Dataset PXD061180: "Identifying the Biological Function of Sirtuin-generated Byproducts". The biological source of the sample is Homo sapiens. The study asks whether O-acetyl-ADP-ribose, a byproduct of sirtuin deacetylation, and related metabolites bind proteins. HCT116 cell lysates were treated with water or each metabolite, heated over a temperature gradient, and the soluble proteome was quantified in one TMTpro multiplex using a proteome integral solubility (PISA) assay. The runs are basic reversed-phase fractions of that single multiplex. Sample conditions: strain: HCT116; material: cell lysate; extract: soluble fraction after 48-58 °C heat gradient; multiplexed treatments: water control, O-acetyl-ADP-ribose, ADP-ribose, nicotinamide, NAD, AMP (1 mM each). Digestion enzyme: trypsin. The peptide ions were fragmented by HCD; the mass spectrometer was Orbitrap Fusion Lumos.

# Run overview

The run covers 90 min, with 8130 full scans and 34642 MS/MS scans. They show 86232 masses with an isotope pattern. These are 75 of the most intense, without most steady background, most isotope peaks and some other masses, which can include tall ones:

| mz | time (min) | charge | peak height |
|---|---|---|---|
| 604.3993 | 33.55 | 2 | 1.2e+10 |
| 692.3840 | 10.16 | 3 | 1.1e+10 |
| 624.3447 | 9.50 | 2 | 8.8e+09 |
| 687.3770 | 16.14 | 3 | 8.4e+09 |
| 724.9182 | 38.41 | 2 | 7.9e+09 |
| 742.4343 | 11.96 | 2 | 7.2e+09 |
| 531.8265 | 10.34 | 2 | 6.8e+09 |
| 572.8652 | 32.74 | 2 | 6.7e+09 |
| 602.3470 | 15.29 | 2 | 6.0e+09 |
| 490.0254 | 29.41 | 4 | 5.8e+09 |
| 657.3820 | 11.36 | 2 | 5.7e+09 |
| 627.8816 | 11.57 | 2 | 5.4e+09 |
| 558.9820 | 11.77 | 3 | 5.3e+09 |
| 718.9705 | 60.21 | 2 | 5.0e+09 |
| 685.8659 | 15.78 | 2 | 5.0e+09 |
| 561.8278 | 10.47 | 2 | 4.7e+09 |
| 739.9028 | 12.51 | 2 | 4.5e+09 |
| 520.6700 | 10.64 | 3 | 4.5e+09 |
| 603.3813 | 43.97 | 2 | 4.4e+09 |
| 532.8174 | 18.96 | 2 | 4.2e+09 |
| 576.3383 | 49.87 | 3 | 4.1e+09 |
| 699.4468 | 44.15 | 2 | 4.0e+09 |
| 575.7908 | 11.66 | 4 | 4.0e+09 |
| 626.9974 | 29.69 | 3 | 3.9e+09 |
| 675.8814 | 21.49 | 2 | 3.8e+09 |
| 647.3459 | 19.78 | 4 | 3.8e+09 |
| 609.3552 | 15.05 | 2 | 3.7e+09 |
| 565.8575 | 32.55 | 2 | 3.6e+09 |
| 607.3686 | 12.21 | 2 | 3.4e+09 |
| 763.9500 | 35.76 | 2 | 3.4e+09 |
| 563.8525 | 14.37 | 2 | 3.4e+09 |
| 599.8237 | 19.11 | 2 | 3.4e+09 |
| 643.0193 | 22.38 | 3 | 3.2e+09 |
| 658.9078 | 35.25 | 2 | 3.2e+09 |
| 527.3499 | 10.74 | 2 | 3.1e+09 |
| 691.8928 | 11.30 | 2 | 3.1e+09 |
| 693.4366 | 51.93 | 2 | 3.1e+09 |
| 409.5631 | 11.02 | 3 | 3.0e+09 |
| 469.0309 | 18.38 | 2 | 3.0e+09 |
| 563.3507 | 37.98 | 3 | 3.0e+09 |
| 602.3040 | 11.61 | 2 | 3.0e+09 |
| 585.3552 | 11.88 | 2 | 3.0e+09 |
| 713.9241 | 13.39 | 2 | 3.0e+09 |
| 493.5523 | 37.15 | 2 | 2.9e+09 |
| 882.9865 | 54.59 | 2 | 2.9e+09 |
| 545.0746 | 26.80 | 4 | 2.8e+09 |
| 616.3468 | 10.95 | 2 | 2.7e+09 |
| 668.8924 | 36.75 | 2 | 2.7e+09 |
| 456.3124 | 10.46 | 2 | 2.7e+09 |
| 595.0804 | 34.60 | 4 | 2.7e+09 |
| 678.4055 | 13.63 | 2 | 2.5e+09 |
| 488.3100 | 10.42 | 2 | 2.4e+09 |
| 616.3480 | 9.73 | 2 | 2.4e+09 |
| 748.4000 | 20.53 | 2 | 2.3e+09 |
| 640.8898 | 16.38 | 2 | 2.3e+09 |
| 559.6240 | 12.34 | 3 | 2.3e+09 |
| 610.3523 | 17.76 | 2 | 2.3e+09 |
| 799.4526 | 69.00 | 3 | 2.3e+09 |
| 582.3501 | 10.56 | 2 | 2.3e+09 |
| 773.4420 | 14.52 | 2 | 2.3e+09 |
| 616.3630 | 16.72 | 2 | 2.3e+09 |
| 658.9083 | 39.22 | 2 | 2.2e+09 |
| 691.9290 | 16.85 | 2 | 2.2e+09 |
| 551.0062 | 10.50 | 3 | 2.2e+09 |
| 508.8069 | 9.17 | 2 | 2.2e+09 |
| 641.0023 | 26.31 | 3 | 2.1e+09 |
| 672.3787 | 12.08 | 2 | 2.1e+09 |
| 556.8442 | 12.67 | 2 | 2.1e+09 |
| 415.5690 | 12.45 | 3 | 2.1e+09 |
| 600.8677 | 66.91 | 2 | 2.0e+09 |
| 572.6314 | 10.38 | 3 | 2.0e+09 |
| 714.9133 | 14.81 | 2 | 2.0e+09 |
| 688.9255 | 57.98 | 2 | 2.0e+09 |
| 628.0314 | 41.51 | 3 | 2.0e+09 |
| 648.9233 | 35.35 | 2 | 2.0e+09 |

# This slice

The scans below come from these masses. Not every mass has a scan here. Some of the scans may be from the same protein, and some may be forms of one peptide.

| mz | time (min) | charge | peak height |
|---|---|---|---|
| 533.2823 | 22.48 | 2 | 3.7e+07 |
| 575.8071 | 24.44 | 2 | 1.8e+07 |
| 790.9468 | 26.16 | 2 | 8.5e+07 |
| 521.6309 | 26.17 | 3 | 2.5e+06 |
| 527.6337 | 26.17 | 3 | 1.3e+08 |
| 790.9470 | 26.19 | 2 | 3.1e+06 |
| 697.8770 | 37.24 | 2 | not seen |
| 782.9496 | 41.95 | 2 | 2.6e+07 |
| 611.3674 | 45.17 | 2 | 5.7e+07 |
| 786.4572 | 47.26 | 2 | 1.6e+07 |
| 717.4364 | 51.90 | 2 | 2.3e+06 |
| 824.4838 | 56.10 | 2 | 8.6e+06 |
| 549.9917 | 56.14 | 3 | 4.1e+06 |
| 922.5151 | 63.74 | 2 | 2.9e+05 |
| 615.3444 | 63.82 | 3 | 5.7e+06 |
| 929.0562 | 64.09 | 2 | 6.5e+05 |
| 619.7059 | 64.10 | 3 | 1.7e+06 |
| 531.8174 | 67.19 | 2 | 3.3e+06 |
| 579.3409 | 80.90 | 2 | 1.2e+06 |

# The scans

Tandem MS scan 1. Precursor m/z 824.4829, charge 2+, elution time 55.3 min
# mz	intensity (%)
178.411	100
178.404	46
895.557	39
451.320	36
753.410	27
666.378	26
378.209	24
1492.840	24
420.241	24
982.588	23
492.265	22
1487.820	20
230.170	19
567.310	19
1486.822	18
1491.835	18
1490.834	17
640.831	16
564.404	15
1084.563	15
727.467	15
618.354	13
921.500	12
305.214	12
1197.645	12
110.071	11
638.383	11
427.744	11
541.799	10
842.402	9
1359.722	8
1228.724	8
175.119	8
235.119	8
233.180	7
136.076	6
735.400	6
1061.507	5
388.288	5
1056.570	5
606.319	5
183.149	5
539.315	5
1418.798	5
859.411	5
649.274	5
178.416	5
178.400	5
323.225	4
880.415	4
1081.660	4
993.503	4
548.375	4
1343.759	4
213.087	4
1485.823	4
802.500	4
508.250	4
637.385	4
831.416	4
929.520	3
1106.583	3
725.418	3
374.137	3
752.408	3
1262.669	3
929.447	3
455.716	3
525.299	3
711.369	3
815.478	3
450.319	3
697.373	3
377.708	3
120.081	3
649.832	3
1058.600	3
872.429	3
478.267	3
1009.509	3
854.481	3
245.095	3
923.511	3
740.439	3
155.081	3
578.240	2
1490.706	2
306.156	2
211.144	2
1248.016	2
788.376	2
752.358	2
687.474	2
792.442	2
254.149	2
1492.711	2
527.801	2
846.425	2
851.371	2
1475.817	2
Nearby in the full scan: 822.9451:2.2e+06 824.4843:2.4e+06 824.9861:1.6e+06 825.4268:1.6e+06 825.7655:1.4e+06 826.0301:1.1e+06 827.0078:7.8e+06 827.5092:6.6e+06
Candidate: (+304.21)-DFVSPAYLK(+304.21) (0.99)
From: Glycerophosphodiester phosphodiesterase 1 (GDE1, Q9NZC3)
Interpreted peaks:
120.081	immonium F
136.076	immonium Y
305.214	cleaved tag
420.241	b1
451.320	y1
539.315	a2
564.404	y2
567.310	b2
638.383	a3
666.378	b3
725.418	a4
727.467	y3
735.400	b4-H2O
753.410	b4
815.478	prec-H2O++
895.557	y5
921.500	b6
982.588	y6
1056.570	a7
1081.660	y7
1084.563	b7
1197.645	b8
1228.724	y8

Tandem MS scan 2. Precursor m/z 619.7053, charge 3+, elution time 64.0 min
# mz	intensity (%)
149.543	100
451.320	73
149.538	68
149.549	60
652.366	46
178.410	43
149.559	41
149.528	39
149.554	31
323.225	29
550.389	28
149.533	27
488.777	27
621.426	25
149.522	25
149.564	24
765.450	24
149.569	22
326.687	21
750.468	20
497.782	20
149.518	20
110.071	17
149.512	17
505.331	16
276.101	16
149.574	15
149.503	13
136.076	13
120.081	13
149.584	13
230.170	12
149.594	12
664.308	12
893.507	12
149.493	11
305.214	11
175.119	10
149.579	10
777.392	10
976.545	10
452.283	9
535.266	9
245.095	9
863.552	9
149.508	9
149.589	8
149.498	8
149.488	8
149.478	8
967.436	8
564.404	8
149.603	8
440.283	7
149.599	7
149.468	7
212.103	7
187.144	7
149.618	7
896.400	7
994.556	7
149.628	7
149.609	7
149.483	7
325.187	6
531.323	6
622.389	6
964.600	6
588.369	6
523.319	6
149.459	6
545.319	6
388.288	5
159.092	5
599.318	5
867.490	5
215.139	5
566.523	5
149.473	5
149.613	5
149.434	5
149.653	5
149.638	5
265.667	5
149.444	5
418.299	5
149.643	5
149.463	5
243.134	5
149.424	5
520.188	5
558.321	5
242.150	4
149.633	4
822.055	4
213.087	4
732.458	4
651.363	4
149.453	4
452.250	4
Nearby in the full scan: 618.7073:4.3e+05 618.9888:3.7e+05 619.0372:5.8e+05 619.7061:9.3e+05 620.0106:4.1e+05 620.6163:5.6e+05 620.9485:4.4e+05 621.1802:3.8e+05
Candidate: (+304.21)-SLM(+15.99)IQTLEAVK(+304.21) (0.99)
From: Small ribosomal subunit protein uS7m (MRPS7, Q9Y2R9)
Interpreted peaks:
305.214	cleaved tag
451.320	y1
505.331	b2
550.389	y2
588.369	b3-CH4SO
621.426	y3
652.366	b3
732.458	y4-H2O
750.468	y4
765.450	b4
863.552	y5
893.507	b5
964.600	y6
976.545	b6-H2O
994.556	b6

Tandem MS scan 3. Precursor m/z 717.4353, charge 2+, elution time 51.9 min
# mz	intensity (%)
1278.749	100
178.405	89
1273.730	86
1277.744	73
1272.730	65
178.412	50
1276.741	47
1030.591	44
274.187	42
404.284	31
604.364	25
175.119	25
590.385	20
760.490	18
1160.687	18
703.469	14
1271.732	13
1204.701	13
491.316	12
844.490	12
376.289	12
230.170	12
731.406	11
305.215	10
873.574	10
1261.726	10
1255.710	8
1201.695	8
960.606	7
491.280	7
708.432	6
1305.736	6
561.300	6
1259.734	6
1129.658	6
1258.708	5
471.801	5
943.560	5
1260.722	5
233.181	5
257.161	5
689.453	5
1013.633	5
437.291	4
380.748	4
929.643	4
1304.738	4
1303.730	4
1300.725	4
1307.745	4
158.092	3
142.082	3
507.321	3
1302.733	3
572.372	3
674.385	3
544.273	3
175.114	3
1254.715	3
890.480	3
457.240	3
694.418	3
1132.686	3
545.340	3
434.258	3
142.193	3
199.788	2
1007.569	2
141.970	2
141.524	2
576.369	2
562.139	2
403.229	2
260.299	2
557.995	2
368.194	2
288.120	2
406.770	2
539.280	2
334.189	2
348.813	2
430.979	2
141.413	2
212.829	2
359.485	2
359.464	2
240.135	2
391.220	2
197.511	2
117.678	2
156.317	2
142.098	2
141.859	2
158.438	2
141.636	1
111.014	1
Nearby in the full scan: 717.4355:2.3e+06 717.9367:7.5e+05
Candidate: (+304.21)-VSVIGLSAEVR (0.99)
From: General transcription factor IIH subunit 2-like protein (GTF2H2C, Q6P1K8) (or a close relative)
Interpreted peaks:
158.092	y1-NH3
175.119	y1
257.161	y2-NH3
274.187	y2
288.120	internal SAE
305.215	cleaved tag
376.289	a1
403.229	y3
404.284	b1
457.240	y4-NH3
491.316	b2
544.273	y5-NH3
561.300	y5
572.372	b3-H2O
590.385	b3
674.385	y6
703.469	b4
708.432	prec-H2O++
731.406	y7
760.490	b5
844.490	y8
873.574	b6
943.560	y9
960.606	b7
1013.633	b8-H2O
1030.591	y10
1132.686	a9
1160.687	b9

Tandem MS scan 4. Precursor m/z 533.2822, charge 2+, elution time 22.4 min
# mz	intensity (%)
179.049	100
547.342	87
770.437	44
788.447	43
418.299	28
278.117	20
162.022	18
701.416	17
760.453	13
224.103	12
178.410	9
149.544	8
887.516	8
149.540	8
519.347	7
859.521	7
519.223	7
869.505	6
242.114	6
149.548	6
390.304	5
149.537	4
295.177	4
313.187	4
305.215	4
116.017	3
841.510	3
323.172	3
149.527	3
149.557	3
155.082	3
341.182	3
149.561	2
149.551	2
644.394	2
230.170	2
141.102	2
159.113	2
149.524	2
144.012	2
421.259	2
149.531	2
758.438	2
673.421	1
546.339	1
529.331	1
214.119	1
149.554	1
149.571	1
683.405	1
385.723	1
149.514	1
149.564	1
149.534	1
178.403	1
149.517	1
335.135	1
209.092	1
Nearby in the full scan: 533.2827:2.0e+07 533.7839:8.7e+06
Candidate: (+304.21)-LEPGSVC(+57.02) (0.99)
From: Alcohol dehydrogenase class-3 (ADH5, P11766)
Interpreted peaks:
155.082	internal PG
179.049	y1
224.103	internal PGS-H2O
242.114	internal PGS
278.117	y2
305.215	cleaved tag
341.182	internal PGSV
390.304	a1
418.299	b1
519.223	y5
519.347	a2
529.331	b2-H2O
547.342	b2
644.394	b3
673.421	a4
683.405	b4-H2O
701.416	b4
760.453	a5
770.437	b5-H2O
788.447	b5
859.521	a6
869.505	b6-H2O
887.516	b6

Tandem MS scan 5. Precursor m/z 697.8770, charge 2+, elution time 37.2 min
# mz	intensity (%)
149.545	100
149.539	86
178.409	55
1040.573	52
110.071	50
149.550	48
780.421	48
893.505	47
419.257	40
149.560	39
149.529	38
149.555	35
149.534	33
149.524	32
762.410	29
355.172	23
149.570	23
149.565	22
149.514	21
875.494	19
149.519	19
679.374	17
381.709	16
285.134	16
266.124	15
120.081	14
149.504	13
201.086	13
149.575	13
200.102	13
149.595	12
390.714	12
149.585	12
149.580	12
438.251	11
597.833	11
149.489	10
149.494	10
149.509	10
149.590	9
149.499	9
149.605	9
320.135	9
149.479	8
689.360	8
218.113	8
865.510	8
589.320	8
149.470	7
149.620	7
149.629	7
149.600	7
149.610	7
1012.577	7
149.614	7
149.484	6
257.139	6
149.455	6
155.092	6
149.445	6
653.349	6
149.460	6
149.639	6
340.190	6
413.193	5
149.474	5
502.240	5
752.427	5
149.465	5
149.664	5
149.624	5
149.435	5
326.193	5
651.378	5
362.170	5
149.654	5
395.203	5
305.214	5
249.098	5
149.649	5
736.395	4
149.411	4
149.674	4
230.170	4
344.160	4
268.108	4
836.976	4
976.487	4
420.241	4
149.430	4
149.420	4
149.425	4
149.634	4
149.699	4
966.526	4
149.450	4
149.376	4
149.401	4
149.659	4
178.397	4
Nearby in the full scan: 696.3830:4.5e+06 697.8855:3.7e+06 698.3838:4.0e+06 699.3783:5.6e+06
Candidate: (+304.21)-NPYTIFHQA (0.90)
From: Small ribosomal subunit protein uS7m (MRPS7, Q9Y2R9)
Interpreted peaks:
110.071	immonium H
120.081	immonium F
200.102	y2-H2O
201.086	y2-NH3
218.113	y2
305.214	cleaved tag
344.160	internal PYT-H2O
355.172	y3
362.170	internal PYT
413.193	internal FHQ
419.257	b1
502.240	y4
589.320	b7++
651.378	a3
653.349	b8++
679.374	b3
689.360	prec-NH3++
752.427	a4
762.410	b4-H2O
780.421	b4
865.510	a5
875.494	b5-H2O
893.505	b5
976.487	y8
1012.577	a6
1040.573	b6

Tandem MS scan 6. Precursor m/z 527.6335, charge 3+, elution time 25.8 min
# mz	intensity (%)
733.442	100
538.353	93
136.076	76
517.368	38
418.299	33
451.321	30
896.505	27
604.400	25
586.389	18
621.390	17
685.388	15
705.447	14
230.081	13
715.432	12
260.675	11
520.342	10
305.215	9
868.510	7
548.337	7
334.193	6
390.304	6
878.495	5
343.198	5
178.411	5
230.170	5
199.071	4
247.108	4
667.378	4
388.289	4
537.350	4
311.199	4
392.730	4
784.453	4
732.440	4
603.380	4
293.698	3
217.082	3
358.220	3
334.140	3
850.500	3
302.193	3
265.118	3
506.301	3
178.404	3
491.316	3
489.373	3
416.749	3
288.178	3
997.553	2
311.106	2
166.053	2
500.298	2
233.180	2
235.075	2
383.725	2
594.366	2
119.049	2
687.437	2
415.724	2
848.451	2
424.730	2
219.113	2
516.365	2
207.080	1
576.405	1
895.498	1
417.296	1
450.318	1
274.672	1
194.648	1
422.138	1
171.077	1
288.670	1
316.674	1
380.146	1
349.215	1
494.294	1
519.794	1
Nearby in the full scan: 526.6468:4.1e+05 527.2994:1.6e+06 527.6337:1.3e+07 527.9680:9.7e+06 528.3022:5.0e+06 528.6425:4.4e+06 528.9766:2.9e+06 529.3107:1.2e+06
Candidate: (+304.21)-LVSEYM(+15.99)SK(+304.21) (0.99)
From: Alcohol dehydrogenase class-3 (ADH5, P11766)
Interpreted peaks:
136.076	immonium Y
199.071	internal SE-H2O
207.080	internal M(+15.99)S-CO
217.082	internal SE
235.075	internal M(+15.99)S
260.675	y2-H2O++
305.215	cleaved tag
311.106	internal YM(+15.99)
311.199	y3-CH4SO++
334.193	y3-H2O++
343.198	y3++
380.146	internal SEY
390.304	a1
392.730	y4-CH4SO++
415.724	y4-H2O++
418.299	b1
424.730	y4++
451.321	y1
489.373	a2
506.301	prec-CH4SO+++
517.368	b2
520.342	y2-H2O
538.353	y2
576.405	a3
586.389	b3-H2O
604.400	b3
621.390	y3-CH4SO
667.378	y3-H2O
685.388	y3
705.447	a4
715.432	b4-H2O
733.442	b4
784.453	y4-CH4SO
848.451	y4
868.510	a5
878.495	b5-H2O
896.505	b5

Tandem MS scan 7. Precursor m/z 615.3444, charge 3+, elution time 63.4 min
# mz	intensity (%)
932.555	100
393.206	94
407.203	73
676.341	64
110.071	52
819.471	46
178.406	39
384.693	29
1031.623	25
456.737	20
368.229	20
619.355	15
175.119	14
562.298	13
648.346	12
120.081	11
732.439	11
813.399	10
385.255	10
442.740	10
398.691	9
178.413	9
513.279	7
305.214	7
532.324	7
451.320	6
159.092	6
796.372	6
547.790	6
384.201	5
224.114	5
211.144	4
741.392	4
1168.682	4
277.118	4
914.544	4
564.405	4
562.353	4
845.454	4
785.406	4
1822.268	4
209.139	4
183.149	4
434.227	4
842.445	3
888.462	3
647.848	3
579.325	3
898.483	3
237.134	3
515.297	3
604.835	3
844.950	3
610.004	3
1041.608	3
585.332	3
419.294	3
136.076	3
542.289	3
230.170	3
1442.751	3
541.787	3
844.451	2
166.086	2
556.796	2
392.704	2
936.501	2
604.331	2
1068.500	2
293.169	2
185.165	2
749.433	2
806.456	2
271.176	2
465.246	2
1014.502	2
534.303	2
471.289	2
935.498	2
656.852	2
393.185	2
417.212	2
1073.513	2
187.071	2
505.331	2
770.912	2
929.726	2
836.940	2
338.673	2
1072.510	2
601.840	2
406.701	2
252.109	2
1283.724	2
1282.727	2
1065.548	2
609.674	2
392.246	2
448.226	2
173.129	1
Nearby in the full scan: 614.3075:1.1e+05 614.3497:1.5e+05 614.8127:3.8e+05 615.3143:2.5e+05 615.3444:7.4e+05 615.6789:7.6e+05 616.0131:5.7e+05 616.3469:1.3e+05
Candidate: (+304.21)-PC(+57.02)NHVLSLSFPIR (0.99)
From: Glutamate dehydrogenase 2, mitochondrial (GLUD2, P49448) (or a close relative)
Interpreted peaks:
110.071	immonium H
120.081	immonium F
175.119	y1
183.149	internal PI-CO
209.139	internal HV-CO
211.144	internal PI
224.114	internal NH-CO
237.134	internal HV
252.109	internal NH
271.176	y2-NH3
305.214	cleaved tag
368.229	y3-NH3
385.255	y3
398.691	b4-NH3++
407.203	b4++
448.226	b5-NH3++
456.737	b5++
513.279	b6++
515.297	y4-NH3
532.324	y4
534.303	a2
547.790	b7-H2O++
556.796	b7++
562.298	b2
604.331	b8-H2O++
604.835	b8-H2O++ iso1
609.674	prec-NH3+++
610.004	prec-NH3+++ iso1
619.355	y5
647.848	b9-H2O++
648.346	a3
656.852	b9++
676.341	b3
732.439	y6
785.406	a4
796.372	b4-NH3
813.399	b4
819.471	y7
914.544	y8-H2O
932.555	y8
1031.623	y9
1168.682	y10
1282.727	y11
1283.724	y11 iso1
1442.751	y12

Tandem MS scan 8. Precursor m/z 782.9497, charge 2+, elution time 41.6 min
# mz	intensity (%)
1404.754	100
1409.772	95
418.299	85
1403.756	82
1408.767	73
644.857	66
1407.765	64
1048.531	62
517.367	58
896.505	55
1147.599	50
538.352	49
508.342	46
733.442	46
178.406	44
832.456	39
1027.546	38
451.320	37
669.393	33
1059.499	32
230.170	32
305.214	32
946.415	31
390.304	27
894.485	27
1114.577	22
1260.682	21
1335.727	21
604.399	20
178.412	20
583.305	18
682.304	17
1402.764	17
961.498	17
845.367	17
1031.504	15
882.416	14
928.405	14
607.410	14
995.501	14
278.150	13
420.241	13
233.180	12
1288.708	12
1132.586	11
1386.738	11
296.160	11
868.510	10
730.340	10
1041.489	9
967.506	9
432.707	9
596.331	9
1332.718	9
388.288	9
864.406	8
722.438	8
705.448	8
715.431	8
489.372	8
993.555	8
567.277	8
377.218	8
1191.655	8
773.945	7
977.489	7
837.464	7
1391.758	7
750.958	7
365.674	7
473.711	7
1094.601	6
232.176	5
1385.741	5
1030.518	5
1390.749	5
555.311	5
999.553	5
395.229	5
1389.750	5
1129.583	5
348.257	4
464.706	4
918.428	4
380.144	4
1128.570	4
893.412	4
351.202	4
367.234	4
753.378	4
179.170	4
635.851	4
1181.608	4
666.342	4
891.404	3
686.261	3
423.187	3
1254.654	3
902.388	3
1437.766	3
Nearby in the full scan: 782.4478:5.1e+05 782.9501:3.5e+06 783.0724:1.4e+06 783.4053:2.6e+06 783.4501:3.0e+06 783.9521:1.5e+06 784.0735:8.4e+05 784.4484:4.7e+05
Against scan 6, the neutral mass is about 15.99 Da lighter. Recurring here: that scan's b1, b2, b3, b4, b5, y1 and y2. Shifted by that mass: scan 6's y3 to 669.393, y4 to 832.456.
Candidate: (+304.21)-LVSEYMSK(+304.21) (0.99)
From: Alcohol dehydrogenase class-3 (ADH5, P11766)
Interpreted peaks:
305.214	cleaved tag
380.144	internal SEY
390.304	a1
418.299	b1
451.320	y1
489.372	a2
517.367	b2
538.352	y2
604.399	b3
669.393	y3
705.448	a4
715.431	b4-H2O
733.442	b4
773.945	prec-H2O++
832.456	y4
868.510	a5
896.505	b5
961.498	y5
999.553	a6
1027.546	b6
1030.518	y6-H2O
1031.504	y6-NH3
1048.531	y6
1114.577	b7
1129.583	y7-H2O
1147.599	y7

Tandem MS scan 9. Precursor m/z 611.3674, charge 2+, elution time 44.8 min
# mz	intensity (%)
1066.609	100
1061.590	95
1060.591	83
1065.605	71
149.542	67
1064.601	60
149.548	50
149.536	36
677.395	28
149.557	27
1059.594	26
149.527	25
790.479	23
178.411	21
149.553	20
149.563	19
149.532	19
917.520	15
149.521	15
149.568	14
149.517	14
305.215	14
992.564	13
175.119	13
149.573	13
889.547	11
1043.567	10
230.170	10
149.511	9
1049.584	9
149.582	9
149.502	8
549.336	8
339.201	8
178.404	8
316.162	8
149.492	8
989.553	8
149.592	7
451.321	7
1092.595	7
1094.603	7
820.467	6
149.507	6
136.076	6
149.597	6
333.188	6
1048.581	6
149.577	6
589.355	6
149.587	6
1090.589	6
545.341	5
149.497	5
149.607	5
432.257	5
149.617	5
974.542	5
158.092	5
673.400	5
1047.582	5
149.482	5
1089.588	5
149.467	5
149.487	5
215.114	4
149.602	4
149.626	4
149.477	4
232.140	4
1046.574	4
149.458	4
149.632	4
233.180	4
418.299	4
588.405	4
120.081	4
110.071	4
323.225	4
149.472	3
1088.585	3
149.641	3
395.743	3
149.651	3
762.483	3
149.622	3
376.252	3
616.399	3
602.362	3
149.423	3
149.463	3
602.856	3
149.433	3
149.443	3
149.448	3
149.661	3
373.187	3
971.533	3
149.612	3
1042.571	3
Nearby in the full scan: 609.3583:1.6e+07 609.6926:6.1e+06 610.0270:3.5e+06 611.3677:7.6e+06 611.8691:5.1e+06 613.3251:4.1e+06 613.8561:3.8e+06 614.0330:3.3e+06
Candidate: (+304.21)-PFQLVTGR (0.90)
From: Alcohol dehydrogenase class-3 (ADH5, P11766)
Interpreted peaks:
120.081	immonium F
158.092	y1-NH3
175.119	y1
215.114	y2-NH3
232.140	y2
305.215	cleaved tag
316.162	y3-NH3
333.188	y3
432.257	y4
545.341	y5
549.336	b2
602.362	prec-H2O++
602.856	prec-NH3++
673.400	y6
677.395	b3
762.483	a4
790.479	b4
820.467	y7
889.547	b5

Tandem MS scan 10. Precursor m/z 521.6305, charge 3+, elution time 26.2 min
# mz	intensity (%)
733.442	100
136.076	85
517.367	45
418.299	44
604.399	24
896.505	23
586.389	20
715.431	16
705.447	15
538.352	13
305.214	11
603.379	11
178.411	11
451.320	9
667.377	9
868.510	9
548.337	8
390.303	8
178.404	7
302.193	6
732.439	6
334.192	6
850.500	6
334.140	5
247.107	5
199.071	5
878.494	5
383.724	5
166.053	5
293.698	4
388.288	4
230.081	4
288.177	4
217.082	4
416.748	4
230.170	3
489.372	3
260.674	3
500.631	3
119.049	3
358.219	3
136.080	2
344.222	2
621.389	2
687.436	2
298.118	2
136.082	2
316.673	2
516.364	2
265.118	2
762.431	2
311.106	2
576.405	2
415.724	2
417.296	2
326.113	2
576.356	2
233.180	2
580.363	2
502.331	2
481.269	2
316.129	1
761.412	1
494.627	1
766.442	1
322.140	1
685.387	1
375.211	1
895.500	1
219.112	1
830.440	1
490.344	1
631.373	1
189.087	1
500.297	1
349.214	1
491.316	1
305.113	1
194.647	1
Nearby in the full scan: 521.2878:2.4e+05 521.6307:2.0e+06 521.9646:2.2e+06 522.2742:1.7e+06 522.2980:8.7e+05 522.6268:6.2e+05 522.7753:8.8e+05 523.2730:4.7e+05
Relative to scan 6, the neutral mass is about 18.01 Da lighter. The peaks in common include scan 6's b1, b2, b3, b4, b5 and y1. Moved by the same mass, divided by the ion's charge: that scan's y3 to 667.377, y3++ to 334.192, y4 to 830.440, y4++ to 415.724.
Candidate: (+304.21)-LVSEYM(+15.99)S(-18.01)K(+304.21) (0.85)
From: Alcohol dehydrogenase class-3 (ADH5, P11766)
Interpreted peaks:
136.076	immonium Y
189.087	internal SE-CO
199.071	internal SE-H2O
217.082	internal SE
260.674	y2++
302.193	y3-CH4SO++
305.214	cleaved tag
311.106	internal YM(+15.99)
334.192	y3++
383.724	y4-CH4SO++
390.303	a1
415.724	y4++
418.299	b1
451.320	y1
489.372	a2
500.297	prec-CH4SO+++
502.331	y2-H2O
517.367	b2
576.405	a3
586.389	b3-H2O
603.379	y3-CH4SO
604.399	b3
667.377	y3
705.447	a4
715.431	b4-H2O
733.442	b4
766.442	y4-CH4SO
830.440	y4
868.510	a5
878.494	b5-H2O
896.505	b5

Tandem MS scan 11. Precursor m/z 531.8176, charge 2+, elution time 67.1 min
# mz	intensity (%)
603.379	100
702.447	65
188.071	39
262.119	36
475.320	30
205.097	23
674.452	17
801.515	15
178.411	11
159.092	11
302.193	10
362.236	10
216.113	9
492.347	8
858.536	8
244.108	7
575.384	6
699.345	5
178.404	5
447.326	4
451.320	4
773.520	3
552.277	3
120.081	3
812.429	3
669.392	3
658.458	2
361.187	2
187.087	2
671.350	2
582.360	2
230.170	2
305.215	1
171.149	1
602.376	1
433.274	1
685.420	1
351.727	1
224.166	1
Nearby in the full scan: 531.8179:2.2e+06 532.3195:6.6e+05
Candidate: (+304.21)-GIQVVGW (0.99)
From: Glycerophosphodiester phosphodiesterase 1 (GDE1, Q9NZC3)
Interpreted peaks:
159.092	immonium W
187.087	y1-H2O
205.097	y1
244.108	y2-H2O
262.119	y2
305.215	cleaved tag
361.187	y3
362.236	b1
447.326	a2
475.320	b2
575.384	a3
603.379	b3
674.452	a4
685.420	b4-NH3
702.447	b4
773.520	a5
801.515	b5
858.536	b6

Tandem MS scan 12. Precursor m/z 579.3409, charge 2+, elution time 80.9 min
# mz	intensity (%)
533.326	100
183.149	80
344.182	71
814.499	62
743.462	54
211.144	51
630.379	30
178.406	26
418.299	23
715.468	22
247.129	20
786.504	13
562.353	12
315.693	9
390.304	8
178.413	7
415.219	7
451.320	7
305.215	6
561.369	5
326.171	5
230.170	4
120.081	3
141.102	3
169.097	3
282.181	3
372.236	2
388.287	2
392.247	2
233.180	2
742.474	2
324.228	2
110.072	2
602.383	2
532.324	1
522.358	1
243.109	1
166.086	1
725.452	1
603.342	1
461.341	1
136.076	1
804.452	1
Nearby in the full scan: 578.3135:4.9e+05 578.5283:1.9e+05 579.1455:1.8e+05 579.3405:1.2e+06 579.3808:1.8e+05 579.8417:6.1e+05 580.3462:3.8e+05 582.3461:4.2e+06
Candidate: (+304.21)-IDPLAPLD (0.99)
From: Alcohol dehydrogenase class-3 (ADH5, P11766)
Interpreted peaks:
141.102	internal AP-CO
169.097	internal AP
183.149	internal PL-CO
211.144	internal PL
247.129	y2
282.181	internal PLA
305.215	cleaved tag
326.171	y3-H2O
344.182	y3
390.304	a1
415.219	y4
418.299	b1
533.326	b2
602.383	a3
630.379	b3
715.468	a4
725.452	b4-H2O
743.462	b4
786.504	a5
814.499	b5

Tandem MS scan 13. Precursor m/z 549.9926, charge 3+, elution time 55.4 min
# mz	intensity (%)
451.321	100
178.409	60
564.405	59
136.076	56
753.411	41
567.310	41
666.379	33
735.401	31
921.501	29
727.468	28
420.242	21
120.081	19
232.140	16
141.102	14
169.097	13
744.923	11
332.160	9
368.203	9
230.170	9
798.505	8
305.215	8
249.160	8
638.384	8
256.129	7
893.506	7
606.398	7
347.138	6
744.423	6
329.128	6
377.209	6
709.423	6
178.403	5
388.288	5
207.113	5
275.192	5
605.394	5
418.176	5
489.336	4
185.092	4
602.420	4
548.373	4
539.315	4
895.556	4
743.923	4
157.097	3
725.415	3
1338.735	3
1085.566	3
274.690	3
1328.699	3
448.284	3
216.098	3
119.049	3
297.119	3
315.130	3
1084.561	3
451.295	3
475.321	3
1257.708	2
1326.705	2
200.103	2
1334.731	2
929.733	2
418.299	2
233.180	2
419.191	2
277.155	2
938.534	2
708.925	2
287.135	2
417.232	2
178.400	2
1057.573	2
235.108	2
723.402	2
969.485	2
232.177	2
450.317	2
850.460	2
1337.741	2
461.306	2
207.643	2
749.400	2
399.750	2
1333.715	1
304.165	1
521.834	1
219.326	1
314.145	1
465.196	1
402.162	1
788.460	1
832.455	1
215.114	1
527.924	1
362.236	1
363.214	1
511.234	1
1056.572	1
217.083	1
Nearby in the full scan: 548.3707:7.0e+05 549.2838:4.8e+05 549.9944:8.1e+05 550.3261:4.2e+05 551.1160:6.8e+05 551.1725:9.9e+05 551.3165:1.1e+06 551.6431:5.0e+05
The same neutral mass as scan 1, at another charge and at about the same time. Recurring here: that scan's b3, b4, b6, b7, y1, y2, y3 and y5.
Candidate: (+304.21)-DFVSPAYLK(+304.21) (0.99)
From: Glycerophosphodiester phosphodiesterase 1 (GDE1, Q9NZC3)
Interpreted peaks:
120.081	immonium F
136.076	immonium Y
141.102	internal PA-CO
157.097	internal SP-CO
169.097	internal PA
185.092	internal SP
207.113	internal AY-CO
235.108	internal AY
249.160	internal YL-CO
256.129	internal SPA
277.155	internal YL
305.215	cleaved tag
332.160	internal PAY
419.191	internal SPAY
420.242	b1
448.284	y5++
451.321	y1
539.315	a2
564.405	y2
567.310	b2
638.384	a3
666.379	b3
725.415	a4
727.468	y3
735.401	b4-H2O
753.411	b4
798.505	y4
832.455	b5-H2O
850.460	b5
893.506	a6
895.556	y5
921.501	b6
1056.572	a7
1084.561	b7
1085.566	b7 iso1

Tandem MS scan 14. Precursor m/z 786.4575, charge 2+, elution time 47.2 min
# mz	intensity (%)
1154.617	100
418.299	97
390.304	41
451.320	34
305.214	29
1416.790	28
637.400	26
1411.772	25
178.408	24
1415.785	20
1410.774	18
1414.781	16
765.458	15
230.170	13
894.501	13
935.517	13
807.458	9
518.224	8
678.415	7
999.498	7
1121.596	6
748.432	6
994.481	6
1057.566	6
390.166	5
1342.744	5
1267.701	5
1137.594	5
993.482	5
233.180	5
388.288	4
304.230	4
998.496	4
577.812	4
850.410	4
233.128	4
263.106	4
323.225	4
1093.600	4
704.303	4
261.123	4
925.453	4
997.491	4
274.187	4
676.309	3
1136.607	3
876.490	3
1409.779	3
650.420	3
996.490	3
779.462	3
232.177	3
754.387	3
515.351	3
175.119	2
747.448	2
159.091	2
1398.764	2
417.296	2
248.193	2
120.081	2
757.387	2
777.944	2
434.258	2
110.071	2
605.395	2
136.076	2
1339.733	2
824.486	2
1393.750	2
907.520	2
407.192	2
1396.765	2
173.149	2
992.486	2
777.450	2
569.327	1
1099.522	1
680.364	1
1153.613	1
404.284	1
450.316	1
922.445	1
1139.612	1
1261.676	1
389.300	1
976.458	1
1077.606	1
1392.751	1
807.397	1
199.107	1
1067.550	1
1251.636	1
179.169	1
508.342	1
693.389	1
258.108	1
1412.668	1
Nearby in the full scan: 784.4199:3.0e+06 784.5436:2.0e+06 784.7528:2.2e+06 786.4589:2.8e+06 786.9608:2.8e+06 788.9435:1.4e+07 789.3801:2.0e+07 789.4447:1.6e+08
Candidate: (+304.21)-LPYEQWK(+304.21) (0.99)
From: 6-phosphofructo-2-kinase/fructose-2,6-bisphosphatase 3 (PFKFB3, Q16875)
Interpreted peaks:
136.076	immonium Y
159.091	immonium W
233.128	internal PY-CO
258.108	internal EQ
261.123	internal PY
305.214	cleaved tag
390.166	internal PYE
390.304	a1
418.299	b1
451.320	y1
515.351	b2
518.224	internal PYEQ
577.812	y6++
637.400	y2
650.420	a3
678.415	b3
704.303	internal PYEQW
747.448	y3-H2O
748.432	y3-NH3
765.458	y3
777.450	prec-H2O++
777.944	prec-NH3++
779.462	a4
807.458	b4
876.490	y4-H2O
894.501	y4
907.520	a5
935.517	b5
1057.566	y5
1093.600	a6
1121.596	b6
1136.607	y6-H2O
1137.594	y6-NH3
1154.617	y6

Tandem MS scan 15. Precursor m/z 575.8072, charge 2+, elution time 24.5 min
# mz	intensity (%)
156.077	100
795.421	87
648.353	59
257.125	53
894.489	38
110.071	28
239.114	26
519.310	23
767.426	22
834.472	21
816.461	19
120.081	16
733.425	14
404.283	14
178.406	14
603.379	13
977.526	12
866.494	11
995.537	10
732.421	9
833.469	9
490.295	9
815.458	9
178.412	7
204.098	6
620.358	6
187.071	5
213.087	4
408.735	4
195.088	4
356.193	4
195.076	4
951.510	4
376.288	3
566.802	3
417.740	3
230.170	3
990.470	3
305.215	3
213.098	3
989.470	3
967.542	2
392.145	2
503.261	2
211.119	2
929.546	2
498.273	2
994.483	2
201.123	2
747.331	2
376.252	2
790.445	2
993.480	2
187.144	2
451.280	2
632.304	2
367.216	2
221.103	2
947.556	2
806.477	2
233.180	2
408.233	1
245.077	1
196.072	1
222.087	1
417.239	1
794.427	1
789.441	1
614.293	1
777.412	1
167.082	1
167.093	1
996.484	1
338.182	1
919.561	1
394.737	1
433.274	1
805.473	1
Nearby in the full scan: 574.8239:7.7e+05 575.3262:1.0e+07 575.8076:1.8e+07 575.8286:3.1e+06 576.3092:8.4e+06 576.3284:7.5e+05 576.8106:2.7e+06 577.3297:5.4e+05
Candidate: (+304.21)-VDEFVTH (0.99)
From: Alcohol dehydrogenase class-3 (ADH5, P11766)
Interpreted peaks:
110.071	immonium H
120.081	immonium F
156.077	y1
201.123	internal VT
239.114	y2-H2O
245.077	internal DE
257.125	y2
305.215	cleaved tag
338.182	y3-H2O
356.193	y3
376.288	a1
392.145	internal DEF
404.283	b1
503.261	y4
519.310	b2
566.802	prec-H2O++
614.293	y5-H2O
620.358	a3
632.304	y5
648.353	b3
747.331	y6
767.426	a4
777.412	b4-H2O
795.421	b4
866.494	a5
894.489	b5
967.542	a6
977.526	b6-H2O
995.537	b6

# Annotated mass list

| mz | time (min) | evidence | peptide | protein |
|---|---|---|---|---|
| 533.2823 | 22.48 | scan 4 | (+304.21)-LEPGSVC(+57.02) | ADH5 |
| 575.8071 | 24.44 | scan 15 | (+304.21)-VDEFVTH | ADH5 |
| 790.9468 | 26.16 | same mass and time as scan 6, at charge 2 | (+304.21)-LVSEYM(+15.99)SK(+304.21) | ADH5 |
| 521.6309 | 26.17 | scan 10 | (+304.21)-LVSEYM(+15.99)S(-18.01)K(+304.21) | ADH5 |
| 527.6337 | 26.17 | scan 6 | (+304.21)-LVSEYM(+15.99)SK(+304.21) | ADH5 |
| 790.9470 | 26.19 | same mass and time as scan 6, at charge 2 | (+304.21)-LVSEYM(+15.99)SK(+304.21) | ADH5 |
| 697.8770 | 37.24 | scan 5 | (+304.21)-NPYTIFHQA | MRPS7 |
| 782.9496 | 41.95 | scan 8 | (+304.21)-LVSEYMSK(+304.21) | ADH5 |
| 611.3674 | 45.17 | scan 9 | (+304.21)-PFQLVTGR | ADH5 |
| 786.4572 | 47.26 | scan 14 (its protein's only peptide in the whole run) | (+304.21)-LPYEQWK(+304.21) | PFKFB3 (rests on one peptide) |
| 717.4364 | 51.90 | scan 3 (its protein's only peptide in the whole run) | (+304.21)-VSVIGLSAEVR | GTF2H2C (or a close relative) (rests on one peptide) |
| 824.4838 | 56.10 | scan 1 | (+304.21)-DFVSPAYLK(+304.21) | GDE1 |
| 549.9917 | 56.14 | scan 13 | (+304.21)-DFVSPAYLK(+304.21) | GDE1 |
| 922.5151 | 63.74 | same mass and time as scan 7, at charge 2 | (+304.21)-PC(+57.02)NHVLSLSFPIR | GLUD2 (or a close relative) |
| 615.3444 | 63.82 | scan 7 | (+304.21)-PC(+57.02)NHVLSLSFPIR | GLUD2 (or a close relative) |
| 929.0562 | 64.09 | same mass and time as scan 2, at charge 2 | (+304.21)-SLM(+15.99)IQTLEAVK(+304.21) | MRPS7 |
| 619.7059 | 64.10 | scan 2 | (+304.21)-SLM(+15.99)IQTLEAVK(+304.21) | MRPS7 |
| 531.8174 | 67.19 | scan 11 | (+304.21)-GIQVVGW | GDE1 |
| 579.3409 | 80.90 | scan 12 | (+304.21)-IDPLAPLD | ADH5 |

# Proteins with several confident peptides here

- Scans 1, 11 and 13: 2 peptides of Glycerophosphodiester phosphodiesterase 1 (GDE1, Q9NZC3). These scans cover residues 279-287 and 293-299 of its 331 residues.
- Scans 2 and 5: 2 peptides of Small ribosomal subunit protein uS7m (MRPS7, Q9Y2R9). These scans cover residues 109-119 and 140-148 of its 242 residues.
- Scans 4, 6, 8, 9, 10, 12 and 15: 5 peptides of Alcohol dehydrogenase class-3 (ADH5, P11766). These scans cover residues 160-167, 189-195, 305-312, 331-338 and 342-348 of its 374 residues.